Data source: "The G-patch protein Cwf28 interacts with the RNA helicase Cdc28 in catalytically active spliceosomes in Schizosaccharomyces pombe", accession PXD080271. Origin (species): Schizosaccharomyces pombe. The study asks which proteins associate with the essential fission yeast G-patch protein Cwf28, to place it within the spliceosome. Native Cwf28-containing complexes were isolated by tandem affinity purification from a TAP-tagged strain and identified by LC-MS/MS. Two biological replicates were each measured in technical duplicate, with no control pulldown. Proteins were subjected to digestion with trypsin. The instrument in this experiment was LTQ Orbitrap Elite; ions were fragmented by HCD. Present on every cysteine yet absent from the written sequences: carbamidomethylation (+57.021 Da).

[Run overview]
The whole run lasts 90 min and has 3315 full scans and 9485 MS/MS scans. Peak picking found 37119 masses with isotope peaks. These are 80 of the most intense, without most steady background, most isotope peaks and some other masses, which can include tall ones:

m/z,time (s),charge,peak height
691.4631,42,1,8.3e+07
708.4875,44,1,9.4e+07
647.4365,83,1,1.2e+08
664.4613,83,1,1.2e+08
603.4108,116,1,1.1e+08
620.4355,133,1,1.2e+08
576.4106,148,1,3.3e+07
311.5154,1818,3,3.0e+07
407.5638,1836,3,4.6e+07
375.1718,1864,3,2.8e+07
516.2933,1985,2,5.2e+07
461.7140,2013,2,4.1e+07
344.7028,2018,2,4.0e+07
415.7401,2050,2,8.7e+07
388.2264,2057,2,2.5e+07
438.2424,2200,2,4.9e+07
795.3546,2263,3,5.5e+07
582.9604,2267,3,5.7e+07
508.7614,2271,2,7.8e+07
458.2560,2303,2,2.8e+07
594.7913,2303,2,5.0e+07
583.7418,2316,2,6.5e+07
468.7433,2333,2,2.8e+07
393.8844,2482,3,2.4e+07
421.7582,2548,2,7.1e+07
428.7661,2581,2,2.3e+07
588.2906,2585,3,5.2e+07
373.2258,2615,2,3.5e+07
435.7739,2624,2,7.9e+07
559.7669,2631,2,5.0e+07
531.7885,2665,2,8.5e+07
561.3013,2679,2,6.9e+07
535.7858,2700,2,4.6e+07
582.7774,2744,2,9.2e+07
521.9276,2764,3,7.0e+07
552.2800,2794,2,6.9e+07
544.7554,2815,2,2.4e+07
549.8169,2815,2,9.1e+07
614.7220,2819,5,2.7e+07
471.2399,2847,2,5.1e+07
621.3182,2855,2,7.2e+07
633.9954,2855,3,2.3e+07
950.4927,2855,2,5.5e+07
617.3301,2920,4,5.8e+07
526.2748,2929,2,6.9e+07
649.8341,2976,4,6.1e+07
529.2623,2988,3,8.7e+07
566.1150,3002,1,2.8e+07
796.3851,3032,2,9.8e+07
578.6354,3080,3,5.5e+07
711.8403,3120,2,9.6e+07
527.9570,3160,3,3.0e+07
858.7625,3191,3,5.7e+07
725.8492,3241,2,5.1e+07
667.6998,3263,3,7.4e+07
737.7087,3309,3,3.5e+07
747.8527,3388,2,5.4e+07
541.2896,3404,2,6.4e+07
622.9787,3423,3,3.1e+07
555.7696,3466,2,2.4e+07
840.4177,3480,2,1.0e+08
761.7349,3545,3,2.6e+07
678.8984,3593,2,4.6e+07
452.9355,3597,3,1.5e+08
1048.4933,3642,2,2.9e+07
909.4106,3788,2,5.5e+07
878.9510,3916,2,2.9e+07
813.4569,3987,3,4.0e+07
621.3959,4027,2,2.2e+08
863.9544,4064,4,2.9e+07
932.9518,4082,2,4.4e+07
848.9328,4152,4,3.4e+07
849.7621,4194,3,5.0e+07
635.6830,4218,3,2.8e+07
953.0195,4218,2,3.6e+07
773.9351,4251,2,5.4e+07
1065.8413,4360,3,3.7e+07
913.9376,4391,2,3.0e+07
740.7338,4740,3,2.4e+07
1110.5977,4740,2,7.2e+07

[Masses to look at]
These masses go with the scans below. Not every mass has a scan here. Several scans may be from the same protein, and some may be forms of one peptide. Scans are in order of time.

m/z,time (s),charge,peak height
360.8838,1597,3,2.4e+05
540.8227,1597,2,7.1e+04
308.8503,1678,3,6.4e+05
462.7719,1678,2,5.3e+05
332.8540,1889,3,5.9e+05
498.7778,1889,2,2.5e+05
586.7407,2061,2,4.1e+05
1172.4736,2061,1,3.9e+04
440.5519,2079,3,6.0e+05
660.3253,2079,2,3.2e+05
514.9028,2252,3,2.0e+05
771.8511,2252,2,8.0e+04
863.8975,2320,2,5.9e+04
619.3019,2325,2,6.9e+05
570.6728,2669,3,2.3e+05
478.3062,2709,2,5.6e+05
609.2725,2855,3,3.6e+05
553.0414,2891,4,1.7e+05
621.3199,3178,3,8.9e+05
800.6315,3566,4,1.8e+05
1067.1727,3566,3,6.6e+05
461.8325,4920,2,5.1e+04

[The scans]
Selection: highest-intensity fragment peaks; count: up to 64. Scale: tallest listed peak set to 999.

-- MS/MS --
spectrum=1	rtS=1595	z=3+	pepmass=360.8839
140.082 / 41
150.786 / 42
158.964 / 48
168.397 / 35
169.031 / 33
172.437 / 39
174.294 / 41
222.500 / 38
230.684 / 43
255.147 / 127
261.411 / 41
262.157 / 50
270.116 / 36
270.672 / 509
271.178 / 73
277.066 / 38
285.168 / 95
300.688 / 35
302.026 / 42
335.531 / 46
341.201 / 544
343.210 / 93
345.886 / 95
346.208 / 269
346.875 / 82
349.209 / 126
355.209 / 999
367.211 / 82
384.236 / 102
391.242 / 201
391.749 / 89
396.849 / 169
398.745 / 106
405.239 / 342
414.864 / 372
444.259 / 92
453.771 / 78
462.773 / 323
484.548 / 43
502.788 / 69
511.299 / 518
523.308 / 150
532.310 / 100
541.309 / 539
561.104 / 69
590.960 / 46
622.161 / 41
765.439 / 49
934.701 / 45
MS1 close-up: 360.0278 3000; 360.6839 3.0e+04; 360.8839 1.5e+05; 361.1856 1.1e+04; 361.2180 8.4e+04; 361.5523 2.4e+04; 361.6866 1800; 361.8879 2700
Annotation:
y3+: 343.21
y4+: 444.26
y5+: 541.31
y6++: 349.21
y7++: 398.75
y8++: 462.77
b2+: 285.17
b3+: 384.24
b4++: 270.67
b7++: 405.24
b8++: 453.77
y2-NH3+: 255.15
b3-NH3+: 367.21
b4-NH3+: 523.31
b4-NH3++: 262.16
parent-NH3+++: 355.21
Call: RQVRPTAPR (near certain)
From: Small ribosomal subunit protein eS10A (rps1001, O14112)

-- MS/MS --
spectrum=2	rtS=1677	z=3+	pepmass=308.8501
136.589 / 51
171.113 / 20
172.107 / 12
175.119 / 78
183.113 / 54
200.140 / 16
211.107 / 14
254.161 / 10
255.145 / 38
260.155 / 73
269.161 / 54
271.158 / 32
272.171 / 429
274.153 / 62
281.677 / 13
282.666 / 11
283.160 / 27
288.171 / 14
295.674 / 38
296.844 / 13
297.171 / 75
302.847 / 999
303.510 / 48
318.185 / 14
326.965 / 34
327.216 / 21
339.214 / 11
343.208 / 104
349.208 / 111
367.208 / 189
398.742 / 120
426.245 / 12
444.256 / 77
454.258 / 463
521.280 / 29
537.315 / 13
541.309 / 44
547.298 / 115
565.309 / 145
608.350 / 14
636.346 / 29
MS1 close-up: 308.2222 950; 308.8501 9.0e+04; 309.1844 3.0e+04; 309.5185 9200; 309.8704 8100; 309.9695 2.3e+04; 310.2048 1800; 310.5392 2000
Compared with scan 1, the neutral mass is about 156.10 Da lighter. Recurring here: scan 1's y3+, y4+, y5+, y6++ and y7++.
Annotation:
y1+: 175.12
y2+: 272.17
y2++: 136.59
y3+: 343.21
y3++: 172.11
y4+: 444.26
y5+: 541.31
y5++: 271.16
y6++: 349.21
y7++: 398.74
y2-H2O+: 254.16
y2-NH3+: 255.15
y4-H2O+: 426.25
b2-NH3+: 211.11
b3-NH3+: 367.21
b5-NH3+: 565.31
b5-H2O++: 282.67
b5-NH3++: 283.16
b6-NH3+: 636.35
b6-H2O++: 318.19
a2+: 200.14
parent-H2O+++: 302.85
Call: QVRPTAPR (near certain)
From: Small ribosomal subunit protein eS10A (rps1001, O14112)

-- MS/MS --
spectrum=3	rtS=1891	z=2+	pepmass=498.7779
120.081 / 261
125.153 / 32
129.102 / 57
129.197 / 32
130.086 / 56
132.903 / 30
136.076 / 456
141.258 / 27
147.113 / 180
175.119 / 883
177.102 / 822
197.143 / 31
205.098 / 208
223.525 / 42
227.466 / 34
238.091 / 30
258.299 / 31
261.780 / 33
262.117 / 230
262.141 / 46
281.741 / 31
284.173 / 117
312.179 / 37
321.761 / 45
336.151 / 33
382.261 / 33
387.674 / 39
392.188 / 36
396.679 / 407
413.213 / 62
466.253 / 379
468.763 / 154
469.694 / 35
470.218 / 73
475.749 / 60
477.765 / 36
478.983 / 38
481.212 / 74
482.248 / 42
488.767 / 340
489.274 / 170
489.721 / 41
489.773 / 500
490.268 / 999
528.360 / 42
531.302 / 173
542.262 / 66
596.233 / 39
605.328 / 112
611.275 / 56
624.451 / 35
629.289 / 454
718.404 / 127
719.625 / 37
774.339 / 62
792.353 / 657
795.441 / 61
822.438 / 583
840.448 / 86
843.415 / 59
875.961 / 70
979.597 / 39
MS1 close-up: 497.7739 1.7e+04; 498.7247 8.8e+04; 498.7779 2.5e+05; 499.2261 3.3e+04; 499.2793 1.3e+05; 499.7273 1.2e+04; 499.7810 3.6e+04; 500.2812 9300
Annotation:
y1+: 175.12
y2+: 312.18
y4+: 466.25
b2+: 262.12
b4+: 531.30
b7+: 822.44
y5-NH3+: 605.33
y6-NH3+: 718.40
parent-H2O++: 489.77
parent-NH3++: 490.27
imm. F: 120.08
Call: FNIRPGHR (very likely)
From: Pre-mRNA-splicing factor cwf26 (cwf26, O94417)

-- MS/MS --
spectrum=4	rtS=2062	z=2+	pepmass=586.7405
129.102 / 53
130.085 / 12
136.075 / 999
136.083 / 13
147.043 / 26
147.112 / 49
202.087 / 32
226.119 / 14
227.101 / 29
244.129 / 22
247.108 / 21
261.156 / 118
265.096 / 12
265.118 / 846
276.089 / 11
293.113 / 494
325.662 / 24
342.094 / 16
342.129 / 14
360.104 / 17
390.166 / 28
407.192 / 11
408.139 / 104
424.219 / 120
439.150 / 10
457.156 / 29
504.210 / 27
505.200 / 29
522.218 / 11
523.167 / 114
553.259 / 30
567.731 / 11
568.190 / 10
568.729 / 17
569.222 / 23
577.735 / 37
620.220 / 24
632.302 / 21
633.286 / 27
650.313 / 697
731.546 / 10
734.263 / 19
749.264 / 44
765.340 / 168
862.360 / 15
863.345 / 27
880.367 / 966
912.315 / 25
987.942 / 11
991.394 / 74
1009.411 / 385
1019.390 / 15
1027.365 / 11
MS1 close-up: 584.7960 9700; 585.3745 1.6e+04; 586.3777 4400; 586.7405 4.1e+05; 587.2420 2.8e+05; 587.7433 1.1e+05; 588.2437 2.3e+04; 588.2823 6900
Annotation:
y1+: 147.11
y2+: 261.16
y3+: 424.22
y4+: 553.26
y5+: 650.31
y5++: 325.66
y6+: 765.34
y7+: 880.37
y8+: 1009.41
b2+: 293.11
b3+: 408.14
b4+: 523.17
b5+: 620.22
b6+: 749.26
y1-H2O+: 129.10
y1-NH3+: 130.09
y2-NH3+: 244.13
y3-NH3+: 407.19
y5-H2O+: 632.30
y5-NH3+: 633.29
y7-H2O+: 862.36
y7-NH3+: 863.35
y8-H2O+: 991.39
a2+: 265.12
parent-H2O++: 577.74
PE internal: 227.10
EDD-H2O internal: 342.09
DPE internal: 342.13
EDD internal: 360.10
PEY internal: 390.17
EDDP internal: 457.16
PEYN internal: 504.21
imm. Y: 136.08
Call: YEDDPEYNK (near certain)
From: Pre-mRNA-splicing factor cwf26 (cwf26, O94417)

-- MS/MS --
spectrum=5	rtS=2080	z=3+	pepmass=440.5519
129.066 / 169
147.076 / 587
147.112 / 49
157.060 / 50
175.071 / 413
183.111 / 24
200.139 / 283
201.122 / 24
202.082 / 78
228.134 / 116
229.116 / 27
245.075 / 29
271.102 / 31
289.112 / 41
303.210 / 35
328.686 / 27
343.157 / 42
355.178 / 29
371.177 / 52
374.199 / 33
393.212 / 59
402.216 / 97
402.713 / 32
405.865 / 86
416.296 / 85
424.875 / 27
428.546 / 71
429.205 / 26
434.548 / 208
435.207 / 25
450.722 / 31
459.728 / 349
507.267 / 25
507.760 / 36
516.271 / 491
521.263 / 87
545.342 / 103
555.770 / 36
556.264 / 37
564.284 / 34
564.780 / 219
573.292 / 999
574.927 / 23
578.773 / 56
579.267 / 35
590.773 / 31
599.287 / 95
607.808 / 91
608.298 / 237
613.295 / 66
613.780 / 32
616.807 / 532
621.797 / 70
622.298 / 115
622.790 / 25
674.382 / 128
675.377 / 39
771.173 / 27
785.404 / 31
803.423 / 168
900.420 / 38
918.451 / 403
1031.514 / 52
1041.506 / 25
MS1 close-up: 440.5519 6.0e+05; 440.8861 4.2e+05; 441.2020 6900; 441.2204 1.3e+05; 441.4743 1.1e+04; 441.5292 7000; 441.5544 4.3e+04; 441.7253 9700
Annotation:
y1+: 147.11
y2+: 303.21
y3+: 416.30
y4+: 545.34
y5+: 674.38
y6+: 803.42
y6++: 402.22
y7+: 918.45
y7++: 459.73
y8++: 516.27
y9++: 573.29
y10++: 616.81
b2+: 175.07
b3+: 289.11
y3-NH3++: 200.14
y5-H2O++: 328.69
y6-H2O+: 785.40
y6-H2O++: 393.21
y7-H2O++: 450.72
y8-H2O++: 507.27
y8-NH3++: 507.76
y9-H2O++: 564.28
y9-NH3++: 564.78
y10-H2O++: 607.81
y10-NH3++: 608.30
b2-H2O+: 157.06
b3-H2O+: 271.10
a2+: 147.08
parent-H2O+++: 434.55
LD-CO internal: 201.12
SN internal: 202.08
NL internal: 228.13
LD internal: 229.12
DE internal: 245.08
Call: SSNLDEEELRK (near certain)
From: Pre-mRNA-splicing factor cwf26 (cwf26, O94417)

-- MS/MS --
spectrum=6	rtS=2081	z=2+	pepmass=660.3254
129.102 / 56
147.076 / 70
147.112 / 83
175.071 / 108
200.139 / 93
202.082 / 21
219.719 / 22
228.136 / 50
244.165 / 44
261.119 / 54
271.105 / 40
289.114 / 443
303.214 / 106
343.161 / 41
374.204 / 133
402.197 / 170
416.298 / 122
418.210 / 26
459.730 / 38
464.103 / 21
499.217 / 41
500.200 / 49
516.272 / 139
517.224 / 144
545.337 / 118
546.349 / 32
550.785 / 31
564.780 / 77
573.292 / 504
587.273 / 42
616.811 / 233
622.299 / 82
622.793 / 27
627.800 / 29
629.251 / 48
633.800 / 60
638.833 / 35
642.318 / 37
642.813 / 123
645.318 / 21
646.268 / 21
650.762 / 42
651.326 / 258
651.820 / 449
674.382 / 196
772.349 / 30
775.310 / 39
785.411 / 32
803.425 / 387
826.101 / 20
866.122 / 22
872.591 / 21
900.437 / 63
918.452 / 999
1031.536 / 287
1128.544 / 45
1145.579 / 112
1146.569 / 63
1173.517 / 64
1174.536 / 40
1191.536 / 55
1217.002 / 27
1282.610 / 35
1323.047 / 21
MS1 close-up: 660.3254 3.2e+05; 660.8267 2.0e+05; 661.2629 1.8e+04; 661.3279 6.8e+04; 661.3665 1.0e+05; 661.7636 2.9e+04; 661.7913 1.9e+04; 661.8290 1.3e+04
Same neutral mass as scan 5, in a different charge state and at about the same time. Shared peaks include that scan's y4+, y5+, y6+, y7+, y7++, y8++, y9++ and y10++.
Annotation:
y1+: 147.11
y2+: 303.21
y3+: 416.30
y4+: 545.34
y5+: 674.38
y6+: 803.43
y7+: 918.45
y7++: 459.73
y8+: 1031.54
y8++: 516.27
y9+: 1145.58
y9++: 573.29
y10++: 616.81
b2+: 175.07
b3+: 289.11
b4+: 402.20
b5+: 517.22
b6+: 646.27
b7+: 775.31
b10++: 587.27
y1-H2O+: 129.10
y6-H2O+: 785.41
y7-H2O+: 900.44
y9-NH3+: 1128.54
y9-NH3++: 564.78
b3-H2O+: 271.11
b5-H2O+: 499.22
b5-NH3+: 500.20
a2+: 147.08
a3+: 261.12
a4+: 374.20
NL-CO internal: 200.14
SN internal: 202.08
NL internal: 228.14
NLD internal: 343.16
Call: SSNLDEEELRK (near certain)
From: Pre-mRNA-splicing factor cwf26 (cwf26, O94417)

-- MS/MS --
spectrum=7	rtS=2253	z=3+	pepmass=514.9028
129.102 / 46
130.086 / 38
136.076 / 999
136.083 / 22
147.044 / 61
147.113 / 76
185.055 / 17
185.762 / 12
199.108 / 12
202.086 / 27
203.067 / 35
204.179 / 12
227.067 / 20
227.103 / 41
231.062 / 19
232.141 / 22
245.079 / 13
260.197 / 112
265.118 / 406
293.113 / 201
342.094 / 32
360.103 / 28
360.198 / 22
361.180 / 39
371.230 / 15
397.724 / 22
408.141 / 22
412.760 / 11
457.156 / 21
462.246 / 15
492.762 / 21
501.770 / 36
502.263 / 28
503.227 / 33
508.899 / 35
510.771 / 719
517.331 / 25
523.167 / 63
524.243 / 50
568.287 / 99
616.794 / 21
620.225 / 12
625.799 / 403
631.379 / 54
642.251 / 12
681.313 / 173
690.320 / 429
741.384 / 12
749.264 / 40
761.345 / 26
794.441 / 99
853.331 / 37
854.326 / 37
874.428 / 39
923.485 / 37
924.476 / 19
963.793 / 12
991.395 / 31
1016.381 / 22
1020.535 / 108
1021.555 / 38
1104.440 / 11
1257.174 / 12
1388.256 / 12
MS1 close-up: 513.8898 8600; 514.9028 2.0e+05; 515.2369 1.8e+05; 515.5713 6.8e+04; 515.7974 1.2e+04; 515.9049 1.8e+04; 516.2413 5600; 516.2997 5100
Compared with scan 4, this peptide measures about 370.22 Da heavier. Shared peaks include scan 4's b2+, b3+, b4+, b5+, b6+ and y1+. Shifted by that mass, divided by the ion's charge: scan 4's y2+ to 631.38 (y5+ here), y3+ to 794.44 (y6+ here), y4+ to 923.49 (y7+ here), y5+ to 1020.54 (y8+ here), y5++ to 510.77 (y8++ here).
Annotation:
y1+: 147.11
y2+: 260.20
y4+: 517.33
y5+: 631.38
y6+: 794.44
y6++: 397.72
y7+: 923.49
y7++: 462.25
y8+: 1020.54
y8++: 510.77
y9++: 568.29
y10++: 625.80
y11++: 690.32
b2+: 293.11
b3+: 408.14
b4+: 523.17
b5+: 620.23
b6+: 749.26
b10++: 642.25
y1-H2O+: 129.10
y1-NH3+: 130.09
y3-H2O+: 371.23
y8-H2O++: 501.77
y8-NH3++: 502.26
y10-H2O++: 616.79
y11-H2O++: 681.31
a2+: 265.12
parent-H2O+++: 508.90
PE-CO internal: 199.11
DD-CO internal: 203.07
ED-H2O internal: 227.07
PE internal: 227.10
DD internal: 231.06
ED internal: 245.08
EDD-H2O internal: 342.09
EDD internal: 360.10
EDDP internal: 457.16
PEYNKE internal: 761.35
imm. Y: 136.08
Call: YEDDPEYNKELK (near certain)
From: Pre-mRNA-splicing factor cwf26 (cwf26, O94417)

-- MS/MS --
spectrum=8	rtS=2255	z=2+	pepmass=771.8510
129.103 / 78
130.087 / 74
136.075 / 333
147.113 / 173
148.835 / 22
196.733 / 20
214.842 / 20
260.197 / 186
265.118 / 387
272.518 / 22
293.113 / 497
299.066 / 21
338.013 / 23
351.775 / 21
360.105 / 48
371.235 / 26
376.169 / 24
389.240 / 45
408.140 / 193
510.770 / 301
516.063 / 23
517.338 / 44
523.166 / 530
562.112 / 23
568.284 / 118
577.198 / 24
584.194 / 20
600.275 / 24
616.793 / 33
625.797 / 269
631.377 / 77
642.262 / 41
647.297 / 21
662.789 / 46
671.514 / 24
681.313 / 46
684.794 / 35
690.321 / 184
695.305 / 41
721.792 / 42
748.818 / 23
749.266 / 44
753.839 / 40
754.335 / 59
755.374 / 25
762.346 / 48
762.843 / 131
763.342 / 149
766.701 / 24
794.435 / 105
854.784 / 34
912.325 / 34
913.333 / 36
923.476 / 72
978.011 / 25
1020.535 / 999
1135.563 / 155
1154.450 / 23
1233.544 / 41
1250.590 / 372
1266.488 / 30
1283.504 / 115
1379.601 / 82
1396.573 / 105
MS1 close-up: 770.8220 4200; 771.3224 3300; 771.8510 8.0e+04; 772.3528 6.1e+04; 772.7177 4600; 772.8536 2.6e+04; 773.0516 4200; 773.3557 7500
Same neutral mass as scan 7, in a different charge state and at about the same time. Recurring here: scan 7's y5+, y6+, y7+, y8+, y8++, y9++, y10++ and y11++.
Annotation:
y1+: 147.11
y2+: 260.20
y3+: 389.24
y4+: 517.34
y5+: 631.38
y6+: 794.44
y7+: 923.48
y8+: 1020.54
y8++: 510.77
y9+: 1135.56
y9++: 568.28
y10+: 1250.59
y10++: 625.80
y11++: 690.32
b2+: 293.11
b3+: 408.14
b4+: 523.17
b6+: 749.27
b7+: 912.33
b10+: 1283.50
b10++: 642.26
y1-H2O+: 129.10
y1-NH3+: 130.09
y10-H2O++: 616.79
y11-H2O++: 681.31
b10-NH3+: 1266.49
a2+: 265.12
parent-H2O++: 762.84
parent-NH3++: 763.34
EDD internal: 360.11
imm. Y: 136.08
b7+ 13C: 913.33
Call: YEDDPEYNKELK (near certain)
From: Pre-mRNA-splicing factor cwf26 (cwf26, O94417)

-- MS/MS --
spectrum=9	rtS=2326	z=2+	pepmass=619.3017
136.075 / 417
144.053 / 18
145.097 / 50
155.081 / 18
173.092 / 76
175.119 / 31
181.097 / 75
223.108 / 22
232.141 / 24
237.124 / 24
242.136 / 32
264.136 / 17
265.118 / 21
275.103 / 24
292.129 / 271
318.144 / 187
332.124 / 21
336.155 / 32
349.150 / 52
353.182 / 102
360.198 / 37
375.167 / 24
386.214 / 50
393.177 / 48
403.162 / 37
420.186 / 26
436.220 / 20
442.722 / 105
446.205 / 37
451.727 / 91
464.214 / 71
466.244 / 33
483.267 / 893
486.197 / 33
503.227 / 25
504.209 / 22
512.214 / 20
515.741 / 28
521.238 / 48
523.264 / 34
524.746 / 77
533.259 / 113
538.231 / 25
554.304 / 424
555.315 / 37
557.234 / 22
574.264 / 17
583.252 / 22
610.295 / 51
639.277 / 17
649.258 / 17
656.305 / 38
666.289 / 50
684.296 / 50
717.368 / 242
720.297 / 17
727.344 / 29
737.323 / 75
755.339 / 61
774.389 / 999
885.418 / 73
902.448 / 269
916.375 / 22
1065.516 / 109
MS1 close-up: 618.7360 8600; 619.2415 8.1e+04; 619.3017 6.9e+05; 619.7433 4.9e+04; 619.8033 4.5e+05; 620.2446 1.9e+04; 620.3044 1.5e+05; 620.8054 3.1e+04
Annotation:
y1+: 175.12
y3+: 386.21
y4+: 483.27
y5+: 554.30
y6+: 717.37
y7+: 774.39
y8+: 902.45
y8++: 451.73
y9+: 1065.52
y9++: 533.26
b2+: 173.09
b3+: 336.16
b4+: 464.21
b5+: 521.24
b6+: 684.30
b7+: 755.34
y4-NH3+: 466.24
y8-NH3+: 885.42
y9-NH3++: 524.75
b2-H2O+: 155.08
b3-H2O+: 318.14
b4-H2O+: 446.21
b5-H2O+: 503.23
b5-NH3+: 504.21
b6-H2O+: 666.29
b7-H2O+: 737.32
a2+: 145.10
a4+: 436.22
a6+: 656.31
a7+: 727.34
parent-H2O++: 610.30
TY-CO internal: 237.12
YQ-CO internal: 264.14
TY internal: 265.12
YQ internal: 292.13
YQG internal: 349.15
TYQ-H2O internal: 375.17
TYQ internal: 393.18
QGYA internal: 420.19
YQGY internal: 512.21
imm. Y: 136.08
Call: ATYQGYAPPNR (near certain)
From: Pre-mRNA-splicing factor cwf26 (cwf26, O94417)

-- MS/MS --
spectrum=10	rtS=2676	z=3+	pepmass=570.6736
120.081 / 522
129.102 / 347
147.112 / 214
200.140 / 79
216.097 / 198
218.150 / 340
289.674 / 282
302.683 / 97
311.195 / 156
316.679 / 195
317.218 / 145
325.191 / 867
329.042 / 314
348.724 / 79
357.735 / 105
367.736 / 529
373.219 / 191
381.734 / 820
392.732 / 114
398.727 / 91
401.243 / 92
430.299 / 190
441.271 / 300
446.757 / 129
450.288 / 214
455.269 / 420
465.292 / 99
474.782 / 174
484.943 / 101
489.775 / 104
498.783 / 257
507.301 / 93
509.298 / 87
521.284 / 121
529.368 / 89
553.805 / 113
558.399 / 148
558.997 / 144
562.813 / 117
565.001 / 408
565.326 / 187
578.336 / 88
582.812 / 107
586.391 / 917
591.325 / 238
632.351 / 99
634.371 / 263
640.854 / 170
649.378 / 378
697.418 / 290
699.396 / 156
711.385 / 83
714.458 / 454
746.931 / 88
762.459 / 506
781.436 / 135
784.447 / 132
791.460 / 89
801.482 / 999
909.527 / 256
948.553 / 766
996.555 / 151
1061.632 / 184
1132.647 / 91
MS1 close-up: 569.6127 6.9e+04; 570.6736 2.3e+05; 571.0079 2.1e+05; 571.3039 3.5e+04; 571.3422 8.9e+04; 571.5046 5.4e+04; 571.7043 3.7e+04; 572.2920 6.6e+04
Annotation:
y1+: 147.11
y2+: 218.15
y3+: 317.22
y4+: 430.30
y5+: 529.37
y6+: 586.39
y7+: 714.46
y8+: 801.48
y8++: 401.24
y9+: 948.55
y9++: 474.78
y10+: 1061.63
y13++: 699.40
y15++: 791.46
b2+: 200.14
b4+: 450.29
b5+: 578.34
b5++: 289.67
b6+: 649.38
b6++: 325.19
b7+: 762.46
b7++: 381.73
b8+: 909.53
b8++: 455.27
b9+: 996.56
b9++: 498.78
b10++: 562.81
b11++: 591.33
b12++: 640.85
b14++: 746.93
y1-H2O+: 129.10
y7-NH3+: 697.42
y8-NH3+: 784.45
y8-NH3++: 392.73
b6-NH3+: 632.35
b6-NH3++: 316.68
b7-NH3++: 373.22
b8-NH3++: 446.76
b9-H2O++: 489.78
b10-H2O++: 553.81
b11-NH3++: 582.81
parent-NH3+++: 565.00
SQ internal: 216.10
imm. F: 120.08
Call: KAIHQALFSQGVLVAK (near certain)
From: Small ribosomal subunit protein eS10A (rps1001, O14112)

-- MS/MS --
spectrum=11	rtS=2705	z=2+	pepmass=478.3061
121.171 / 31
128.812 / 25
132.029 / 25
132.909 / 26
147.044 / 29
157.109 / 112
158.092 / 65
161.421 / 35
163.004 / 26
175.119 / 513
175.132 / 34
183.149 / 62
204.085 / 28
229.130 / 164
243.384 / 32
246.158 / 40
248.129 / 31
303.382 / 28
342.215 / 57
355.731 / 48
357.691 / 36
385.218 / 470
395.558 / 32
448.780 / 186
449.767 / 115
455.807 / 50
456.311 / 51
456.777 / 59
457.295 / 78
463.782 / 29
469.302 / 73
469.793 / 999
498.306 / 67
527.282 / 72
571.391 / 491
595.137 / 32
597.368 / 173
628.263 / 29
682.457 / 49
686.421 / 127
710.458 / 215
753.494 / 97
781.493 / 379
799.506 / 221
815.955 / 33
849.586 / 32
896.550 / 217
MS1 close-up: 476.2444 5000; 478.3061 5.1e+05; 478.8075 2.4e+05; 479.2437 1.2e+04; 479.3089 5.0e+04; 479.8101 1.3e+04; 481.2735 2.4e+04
Annotation:
y1+: 175.12
y2+: 246.16
y5+: 571.39
y6+: 686.42
y7+: 799.51
b3+: 385.22
b4+: 498.31
b5+: 597.37
b6+: 710.46
b6++: 355.73
b7+: 781.49
y1-H2O+: 157.11
y1-NH3+: 158.09
y2-NH3+: 229.13
y3-NH3+: 342.22
a6+: 682.46
a7+: 753.49
parent-H2O++: 469.30
parent-NH3++: 469.79
Call: RIDLVLAR (near certain)
From: Pre-mRNA-splicing factor cwf26 (cwf26, O94417)

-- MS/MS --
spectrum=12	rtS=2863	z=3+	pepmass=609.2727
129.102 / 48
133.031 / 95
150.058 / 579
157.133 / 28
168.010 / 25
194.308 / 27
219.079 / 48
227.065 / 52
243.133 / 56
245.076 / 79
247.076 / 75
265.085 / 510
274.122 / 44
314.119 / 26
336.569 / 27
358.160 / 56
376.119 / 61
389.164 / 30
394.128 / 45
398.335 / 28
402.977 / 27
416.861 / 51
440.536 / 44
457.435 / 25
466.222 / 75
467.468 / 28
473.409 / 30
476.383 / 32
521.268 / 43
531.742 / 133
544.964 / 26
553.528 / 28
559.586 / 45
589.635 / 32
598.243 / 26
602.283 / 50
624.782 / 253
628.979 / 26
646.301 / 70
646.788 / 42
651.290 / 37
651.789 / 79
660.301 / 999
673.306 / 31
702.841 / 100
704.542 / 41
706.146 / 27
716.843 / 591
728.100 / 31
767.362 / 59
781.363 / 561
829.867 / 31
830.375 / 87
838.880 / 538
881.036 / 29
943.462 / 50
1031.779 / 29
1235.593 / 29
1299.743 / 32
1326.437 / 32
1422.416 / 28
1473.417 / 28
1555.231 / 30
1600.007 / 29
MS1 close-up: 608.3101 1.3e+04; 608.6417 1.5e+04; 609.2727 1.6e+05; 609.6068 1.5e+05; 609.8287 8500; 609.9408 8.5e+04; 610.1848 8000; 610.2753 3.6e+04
Annotation:
y1+: 150.06
y2+: 265.09
y3+: 394.13
b8++: 466.22
b9++: 531.74
b10++: 624.78
b11++: 660.30
b12++: 716.84
b13++: 781.36
b14++: 838.88
y2-H2O+: 247.08
y3-H2O+: 376.12
b11-H2O++: 651.29
b11-NH3++: 651.79
b14-H2O++: 829.87
ED-H2O internal: 227.07
IE internal: 243.13
ED internal: 245.08
IED internal: 358.16
MWA internal: 389.16
Call: KAQEHEAHMWAIEDM (near certain)
From: Pre-mRNA-splicing factor cwf26 (cwf26, O94417)

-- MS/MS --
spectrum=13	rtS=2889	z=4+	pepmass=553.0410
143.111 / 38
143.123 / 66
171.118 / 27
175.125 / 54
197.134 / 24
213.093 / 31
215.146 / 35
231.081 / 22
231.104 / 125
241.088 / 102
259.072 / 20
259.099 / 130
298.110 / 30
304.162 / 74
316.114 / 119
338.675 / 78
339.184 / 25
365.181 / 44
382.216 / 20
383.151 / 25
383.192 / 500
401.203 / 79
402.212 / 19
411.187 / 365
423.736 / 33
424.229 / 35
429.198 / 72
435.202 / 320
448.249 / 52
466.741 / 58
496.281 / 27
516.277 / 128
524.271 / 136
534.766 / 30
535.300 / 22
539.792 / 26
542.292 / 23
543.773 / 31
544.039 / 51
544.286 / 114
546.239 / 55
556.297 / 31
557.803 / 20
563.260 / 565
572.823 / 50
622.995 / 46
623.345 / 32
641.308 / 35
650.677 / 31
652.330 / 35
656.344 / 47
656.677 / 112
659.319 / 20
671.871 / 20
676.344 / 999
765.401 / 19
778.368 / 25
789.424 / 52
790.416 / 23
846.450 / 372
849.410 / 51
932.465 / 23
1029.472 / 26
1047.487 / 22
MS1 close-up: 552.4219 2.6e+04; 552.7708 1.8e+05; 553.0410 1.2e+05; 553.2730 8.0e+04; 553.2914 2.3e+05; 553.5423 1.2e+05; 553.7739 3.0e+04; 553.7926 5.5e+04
Annotation:
y8++: 466.74
y9++: 516.28
y10++: 572.82
y10+++: 382.22
y11++: 623.35
y12++: 671.87
y12+++: 448.25
y18+++: 656.34
b7-H2O+: 778.37
b8-H2O+: 849.41
Call: ELTSLHDAPTIVANESLKDR (likely)
From: Pre-mRNA-splicing factor cwf26 (cwf26, O94417), if the peptide is right

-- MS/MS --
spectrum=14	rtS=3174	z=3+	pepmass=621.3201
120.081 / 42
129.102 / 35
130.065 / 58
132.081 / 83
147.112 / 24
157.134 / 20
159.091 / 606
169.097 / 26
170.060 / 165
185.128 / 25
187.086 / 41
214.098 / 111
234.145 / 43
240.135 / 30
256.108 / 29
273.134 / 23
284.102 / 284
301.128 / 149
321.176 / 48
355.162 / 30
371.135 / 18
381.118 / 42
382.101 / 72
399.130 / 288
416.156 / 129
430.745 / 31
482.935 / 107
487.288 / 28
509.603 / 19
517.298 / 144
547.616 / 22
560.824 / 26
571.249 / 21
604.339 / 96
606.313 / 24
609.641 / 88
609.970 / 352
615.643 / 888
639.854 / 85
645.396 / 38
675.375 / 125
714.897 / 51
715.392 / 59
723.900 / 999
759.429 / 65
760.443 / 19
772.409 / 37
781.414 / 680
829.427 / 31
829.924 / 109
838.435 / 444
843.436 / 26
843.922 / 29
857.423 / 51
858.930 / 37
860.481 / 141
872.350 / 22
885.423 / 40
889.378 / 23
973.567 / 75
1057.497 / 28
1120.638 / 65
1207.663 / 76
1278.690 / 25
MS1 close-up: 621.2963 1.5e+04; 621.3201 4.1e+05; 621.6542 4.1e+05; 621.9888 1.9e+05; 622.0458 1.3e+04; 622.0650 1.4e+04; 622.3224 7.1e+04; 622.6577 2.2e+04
Annotation:
y1+: 147.11
y2+: 234.15
y3+: 321.18
y5+: 517.30
y6+: 645.40
y7+: 759.43
y8+: 860.48
y8++: 430.75
y9+: 973.57
y9++: 487.29
y10+: 1120.64
y10++: 560.82
y11+: 1207.66
y11++: 604.34
y12+: 1278.69
y12++: 639.85
y13++: 675.38
y14++: 723.90
y14+++: 482.94
y15++: 781.41
y16++: 838.44
b2+: 301.13
b3+: 416.16
b8+: 889.38
y1-H2O+: 129.10
y14-H2O++: 714.90
y14-NH3++: 715.39
y15-H2O++: 772.41
y16-H2O++: 829.43
y16-NH3++: 829.92
b2-NH3+: 284.10
b3-NH3+: 399.13
b8-NH3+: 872.35
a2+: 273.13
parent-NH3+++: 615.64
PA internal: 169.10
PAA internal: 240.14
DPAA internal: 355.16
imm. F: 120.08
imm. W: 159.09
Call: WNDPAASFLTNKPVSSK (near certain)
From: Pre-mRNA-splicing factor cwf26 (cwf26, O94417)

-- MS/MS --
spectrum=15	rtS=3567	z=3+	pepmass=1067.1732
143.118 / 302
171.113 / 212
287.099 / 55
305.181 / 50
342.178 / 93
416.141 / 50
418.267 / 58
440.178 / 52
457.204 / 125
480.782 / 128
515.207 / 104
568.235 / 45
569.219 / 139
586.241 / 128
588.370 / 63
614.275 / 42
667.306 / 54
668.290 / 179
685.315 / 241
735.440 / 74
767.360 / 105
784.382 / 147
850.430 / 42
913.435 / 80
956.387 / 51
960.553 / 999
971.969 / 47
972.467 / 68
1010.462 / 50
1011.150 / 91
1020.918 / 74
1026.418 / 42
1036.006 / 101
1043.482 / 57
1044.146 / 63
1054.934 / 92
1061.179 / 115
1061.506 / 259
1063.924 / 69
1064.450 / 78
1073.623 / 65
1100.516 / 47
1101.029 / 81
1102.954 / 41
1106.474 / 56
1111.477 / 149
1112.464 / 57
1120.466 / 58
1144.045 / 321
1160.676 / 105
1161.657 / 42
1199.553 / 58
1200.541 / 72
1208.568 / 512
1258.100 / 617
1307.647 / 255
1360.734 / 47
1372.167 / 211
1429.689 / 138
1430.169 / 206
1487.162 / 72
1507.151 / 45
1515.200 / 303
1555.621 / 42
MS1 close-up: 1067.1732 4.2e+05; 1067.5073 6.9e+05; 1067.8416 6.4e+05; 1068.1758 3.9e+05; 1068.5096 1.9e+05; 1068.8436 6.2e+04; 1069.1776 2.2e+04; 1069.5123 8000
Annotation:
y3+: 305.18
y4+: 418.27
y6+: 588.37
y7+: 735.44
y9+: 960.55
y9++: 480.78
y10+: 1073.62
y11+: 1160.68
y13+: 1360.73
y16++: 850.43
y18++: 971.97
y19++: 1036.01
y20++: 1100.52
y21++: 1144.05
y22++: 1208.57
y23++: 1258.10
y24++: 1307.65
y25++: 1372.17
y26++: 1429.69
y28++: 1515.20
b2+: 171.11
b4+: 342.18
b5+: 457.20
b6+: 586.24
b7+: 685.32
b8+: 784.38
b9+: 913.44
b20++: 1063.92
b21++: 1120.47
y22-H2O++: 1199.55
b5-NH3+: 440.18
b6-H2O+: 568.24
b6-NH3+: 569.22
b7-H2O+: 667.31
b7-NH3+: 668.29
b8-NH3+: 767.36
b11-H2O+: 1111.48
b11-NH3+: 1112.46
b20-H2O++: 1054.93
a2+: 143.12
parent-H2O+++: 1061.18
parent-NH3+++: 1061.51
GND internal: 287.10
GNDE internal: 416.14
y18++ 13C: 972.47
Call: AVGNDEVVESEQQDSHDAESIPQFGLLTGK (near certain)
From: Pre-mRNA-splicing factor cwf26 (cwf26, O94417)

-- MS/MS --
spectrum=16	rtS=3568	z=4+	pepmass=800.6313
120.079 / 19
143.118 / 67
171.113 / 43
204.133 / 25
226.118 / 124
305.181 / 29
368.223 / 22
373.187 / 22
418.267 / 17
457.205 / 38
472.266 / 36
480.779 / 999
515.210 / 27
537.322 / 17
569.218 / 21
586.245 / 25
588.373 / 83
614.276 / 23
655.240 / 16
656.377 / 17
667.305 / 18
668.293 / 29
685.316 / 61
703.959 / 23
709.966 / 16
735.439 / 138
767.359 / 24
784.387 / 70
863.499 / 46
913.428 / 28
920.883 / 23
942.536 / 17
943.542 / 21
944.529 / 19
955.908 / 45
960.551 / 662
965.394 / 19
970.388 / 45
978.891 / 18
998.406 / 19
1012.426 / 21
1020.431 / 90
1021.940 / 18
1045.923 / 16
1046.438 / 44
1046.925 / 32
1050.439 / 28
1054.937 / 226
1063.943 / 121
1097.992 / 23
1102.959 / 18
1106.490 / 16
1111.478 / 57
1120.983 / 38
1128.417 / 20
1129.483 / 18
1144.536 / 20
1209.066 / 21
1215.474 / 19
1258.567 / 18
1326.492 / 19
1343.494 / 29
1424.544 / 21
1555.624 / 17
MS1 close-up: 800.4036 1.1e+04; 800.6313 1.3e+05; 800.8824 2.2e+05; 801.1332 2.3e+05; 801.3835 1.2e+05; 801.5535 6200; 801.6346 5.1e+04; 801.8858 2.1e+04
The same neutral mass as scan 15, at another charge and at about the same time. Shared peaks include scan 15's b9+, b20++, y3+, y4+, y6+, y7+, y9+ and y9++.
Annotation:
y2+: 204.13
y3+: 305.18
y4+: 418.27
y6+: 588.37
y7+: 735.44
y7++: 368.22
y8+: 863.50
y9+: 960.55
y9++: 480.78
y10++: 537.32
b2+: 171.11
b5+: 457.21
b6+: 586.25
b7+: 685.32
b8+: 784.39
b9+: 913.43
b18++: 955.91
b19++: 1020.43
b20++: 1063.94
y9-H2O+: 942.54
y9-NH3++: 472.27
b6-NH3+: 569.22
b7-H2O+: 667.31
b7-NH3+: 668.29
b8-NH3+: 767.36
b20-H2O++: 1054.94
a2+: 143.12
PQ internal: 226.12
PQF internal: 373.19
PQFGLL internal: 656.38
imm. F: 120.08
Call: AVGNDEVVESEQQDSHDAESIPQFGLLTGK (near certain)
From: Pre-mRNA-splicing factor cwf26 (cwf26, O94417)

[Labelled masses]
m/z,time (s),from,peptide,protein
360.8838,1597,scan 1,RQVRPTAPR,rps1001
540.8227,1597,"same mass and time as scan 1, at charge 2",RQVRPTAPR,rps1001
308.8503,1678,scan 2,QVRPTAPR,rps1001
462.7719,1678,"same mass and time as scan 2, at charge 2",QVRPTAPR,rps1001
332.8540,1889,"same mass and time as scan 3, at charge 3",FNIRPGHR,cwf26
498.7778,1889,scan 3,FNIRPGHR,cwf26
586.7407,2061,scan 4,YEDDPEYNK,cwf26
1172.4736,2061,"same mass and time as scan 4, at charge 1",YEDDPEYNK,cwf26
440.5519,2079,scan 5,SSNLDEEELRK,cwf26
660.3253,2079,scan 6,SSNLDEEELRK,cwf26
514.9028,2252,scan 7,YEDDPEYNKELK,cwf26
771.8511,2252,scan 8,YEDDPEYNKELK,cwf26
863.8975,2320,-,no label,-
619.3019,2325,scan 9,ATYQGYAPPNR,cwf26
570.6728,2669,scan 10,KAIHQALFSQGVLVAK,rps1001
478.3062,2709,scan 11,RIDLVLAR,cwf26
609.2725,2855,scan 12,KAQEHEAHMWAIEDM,cwf26
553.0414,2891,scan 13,ELTSLHDAPTIVANESLKDR (uncertain),"cwf26, if the peptide is right"
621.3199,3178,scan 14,WNDPAASFLTNKPVSSK,cwf26
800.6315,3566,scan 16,AVGNDEVVESEQQDSHDAESIPQFGLLTGK,cwf26
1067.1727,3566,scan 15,AVGNDEVVESEQQDSHDAESIPQFGLLTGK,cwf26
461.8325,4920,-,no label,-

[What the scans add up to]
- Scans 1, 2 and 10: 3 peptides of Small ribosomal subunit protein eS10A (rps1001, O14112). These scans cover residues 9-24 and 93-101 of its 144 residues.
- Scans 3, 4, 5, 6, 7, 8, 9, 11, 12, 14, 15 and 16: 9 peptides of Pre-mRNA-splicing factor cwf26 (cwf26, O94417). These scans cover residues 96-125, 141-151, 164-171, 219-230, 235-270 and 292-306 of its 306 residues. Scan 13 may belong here too.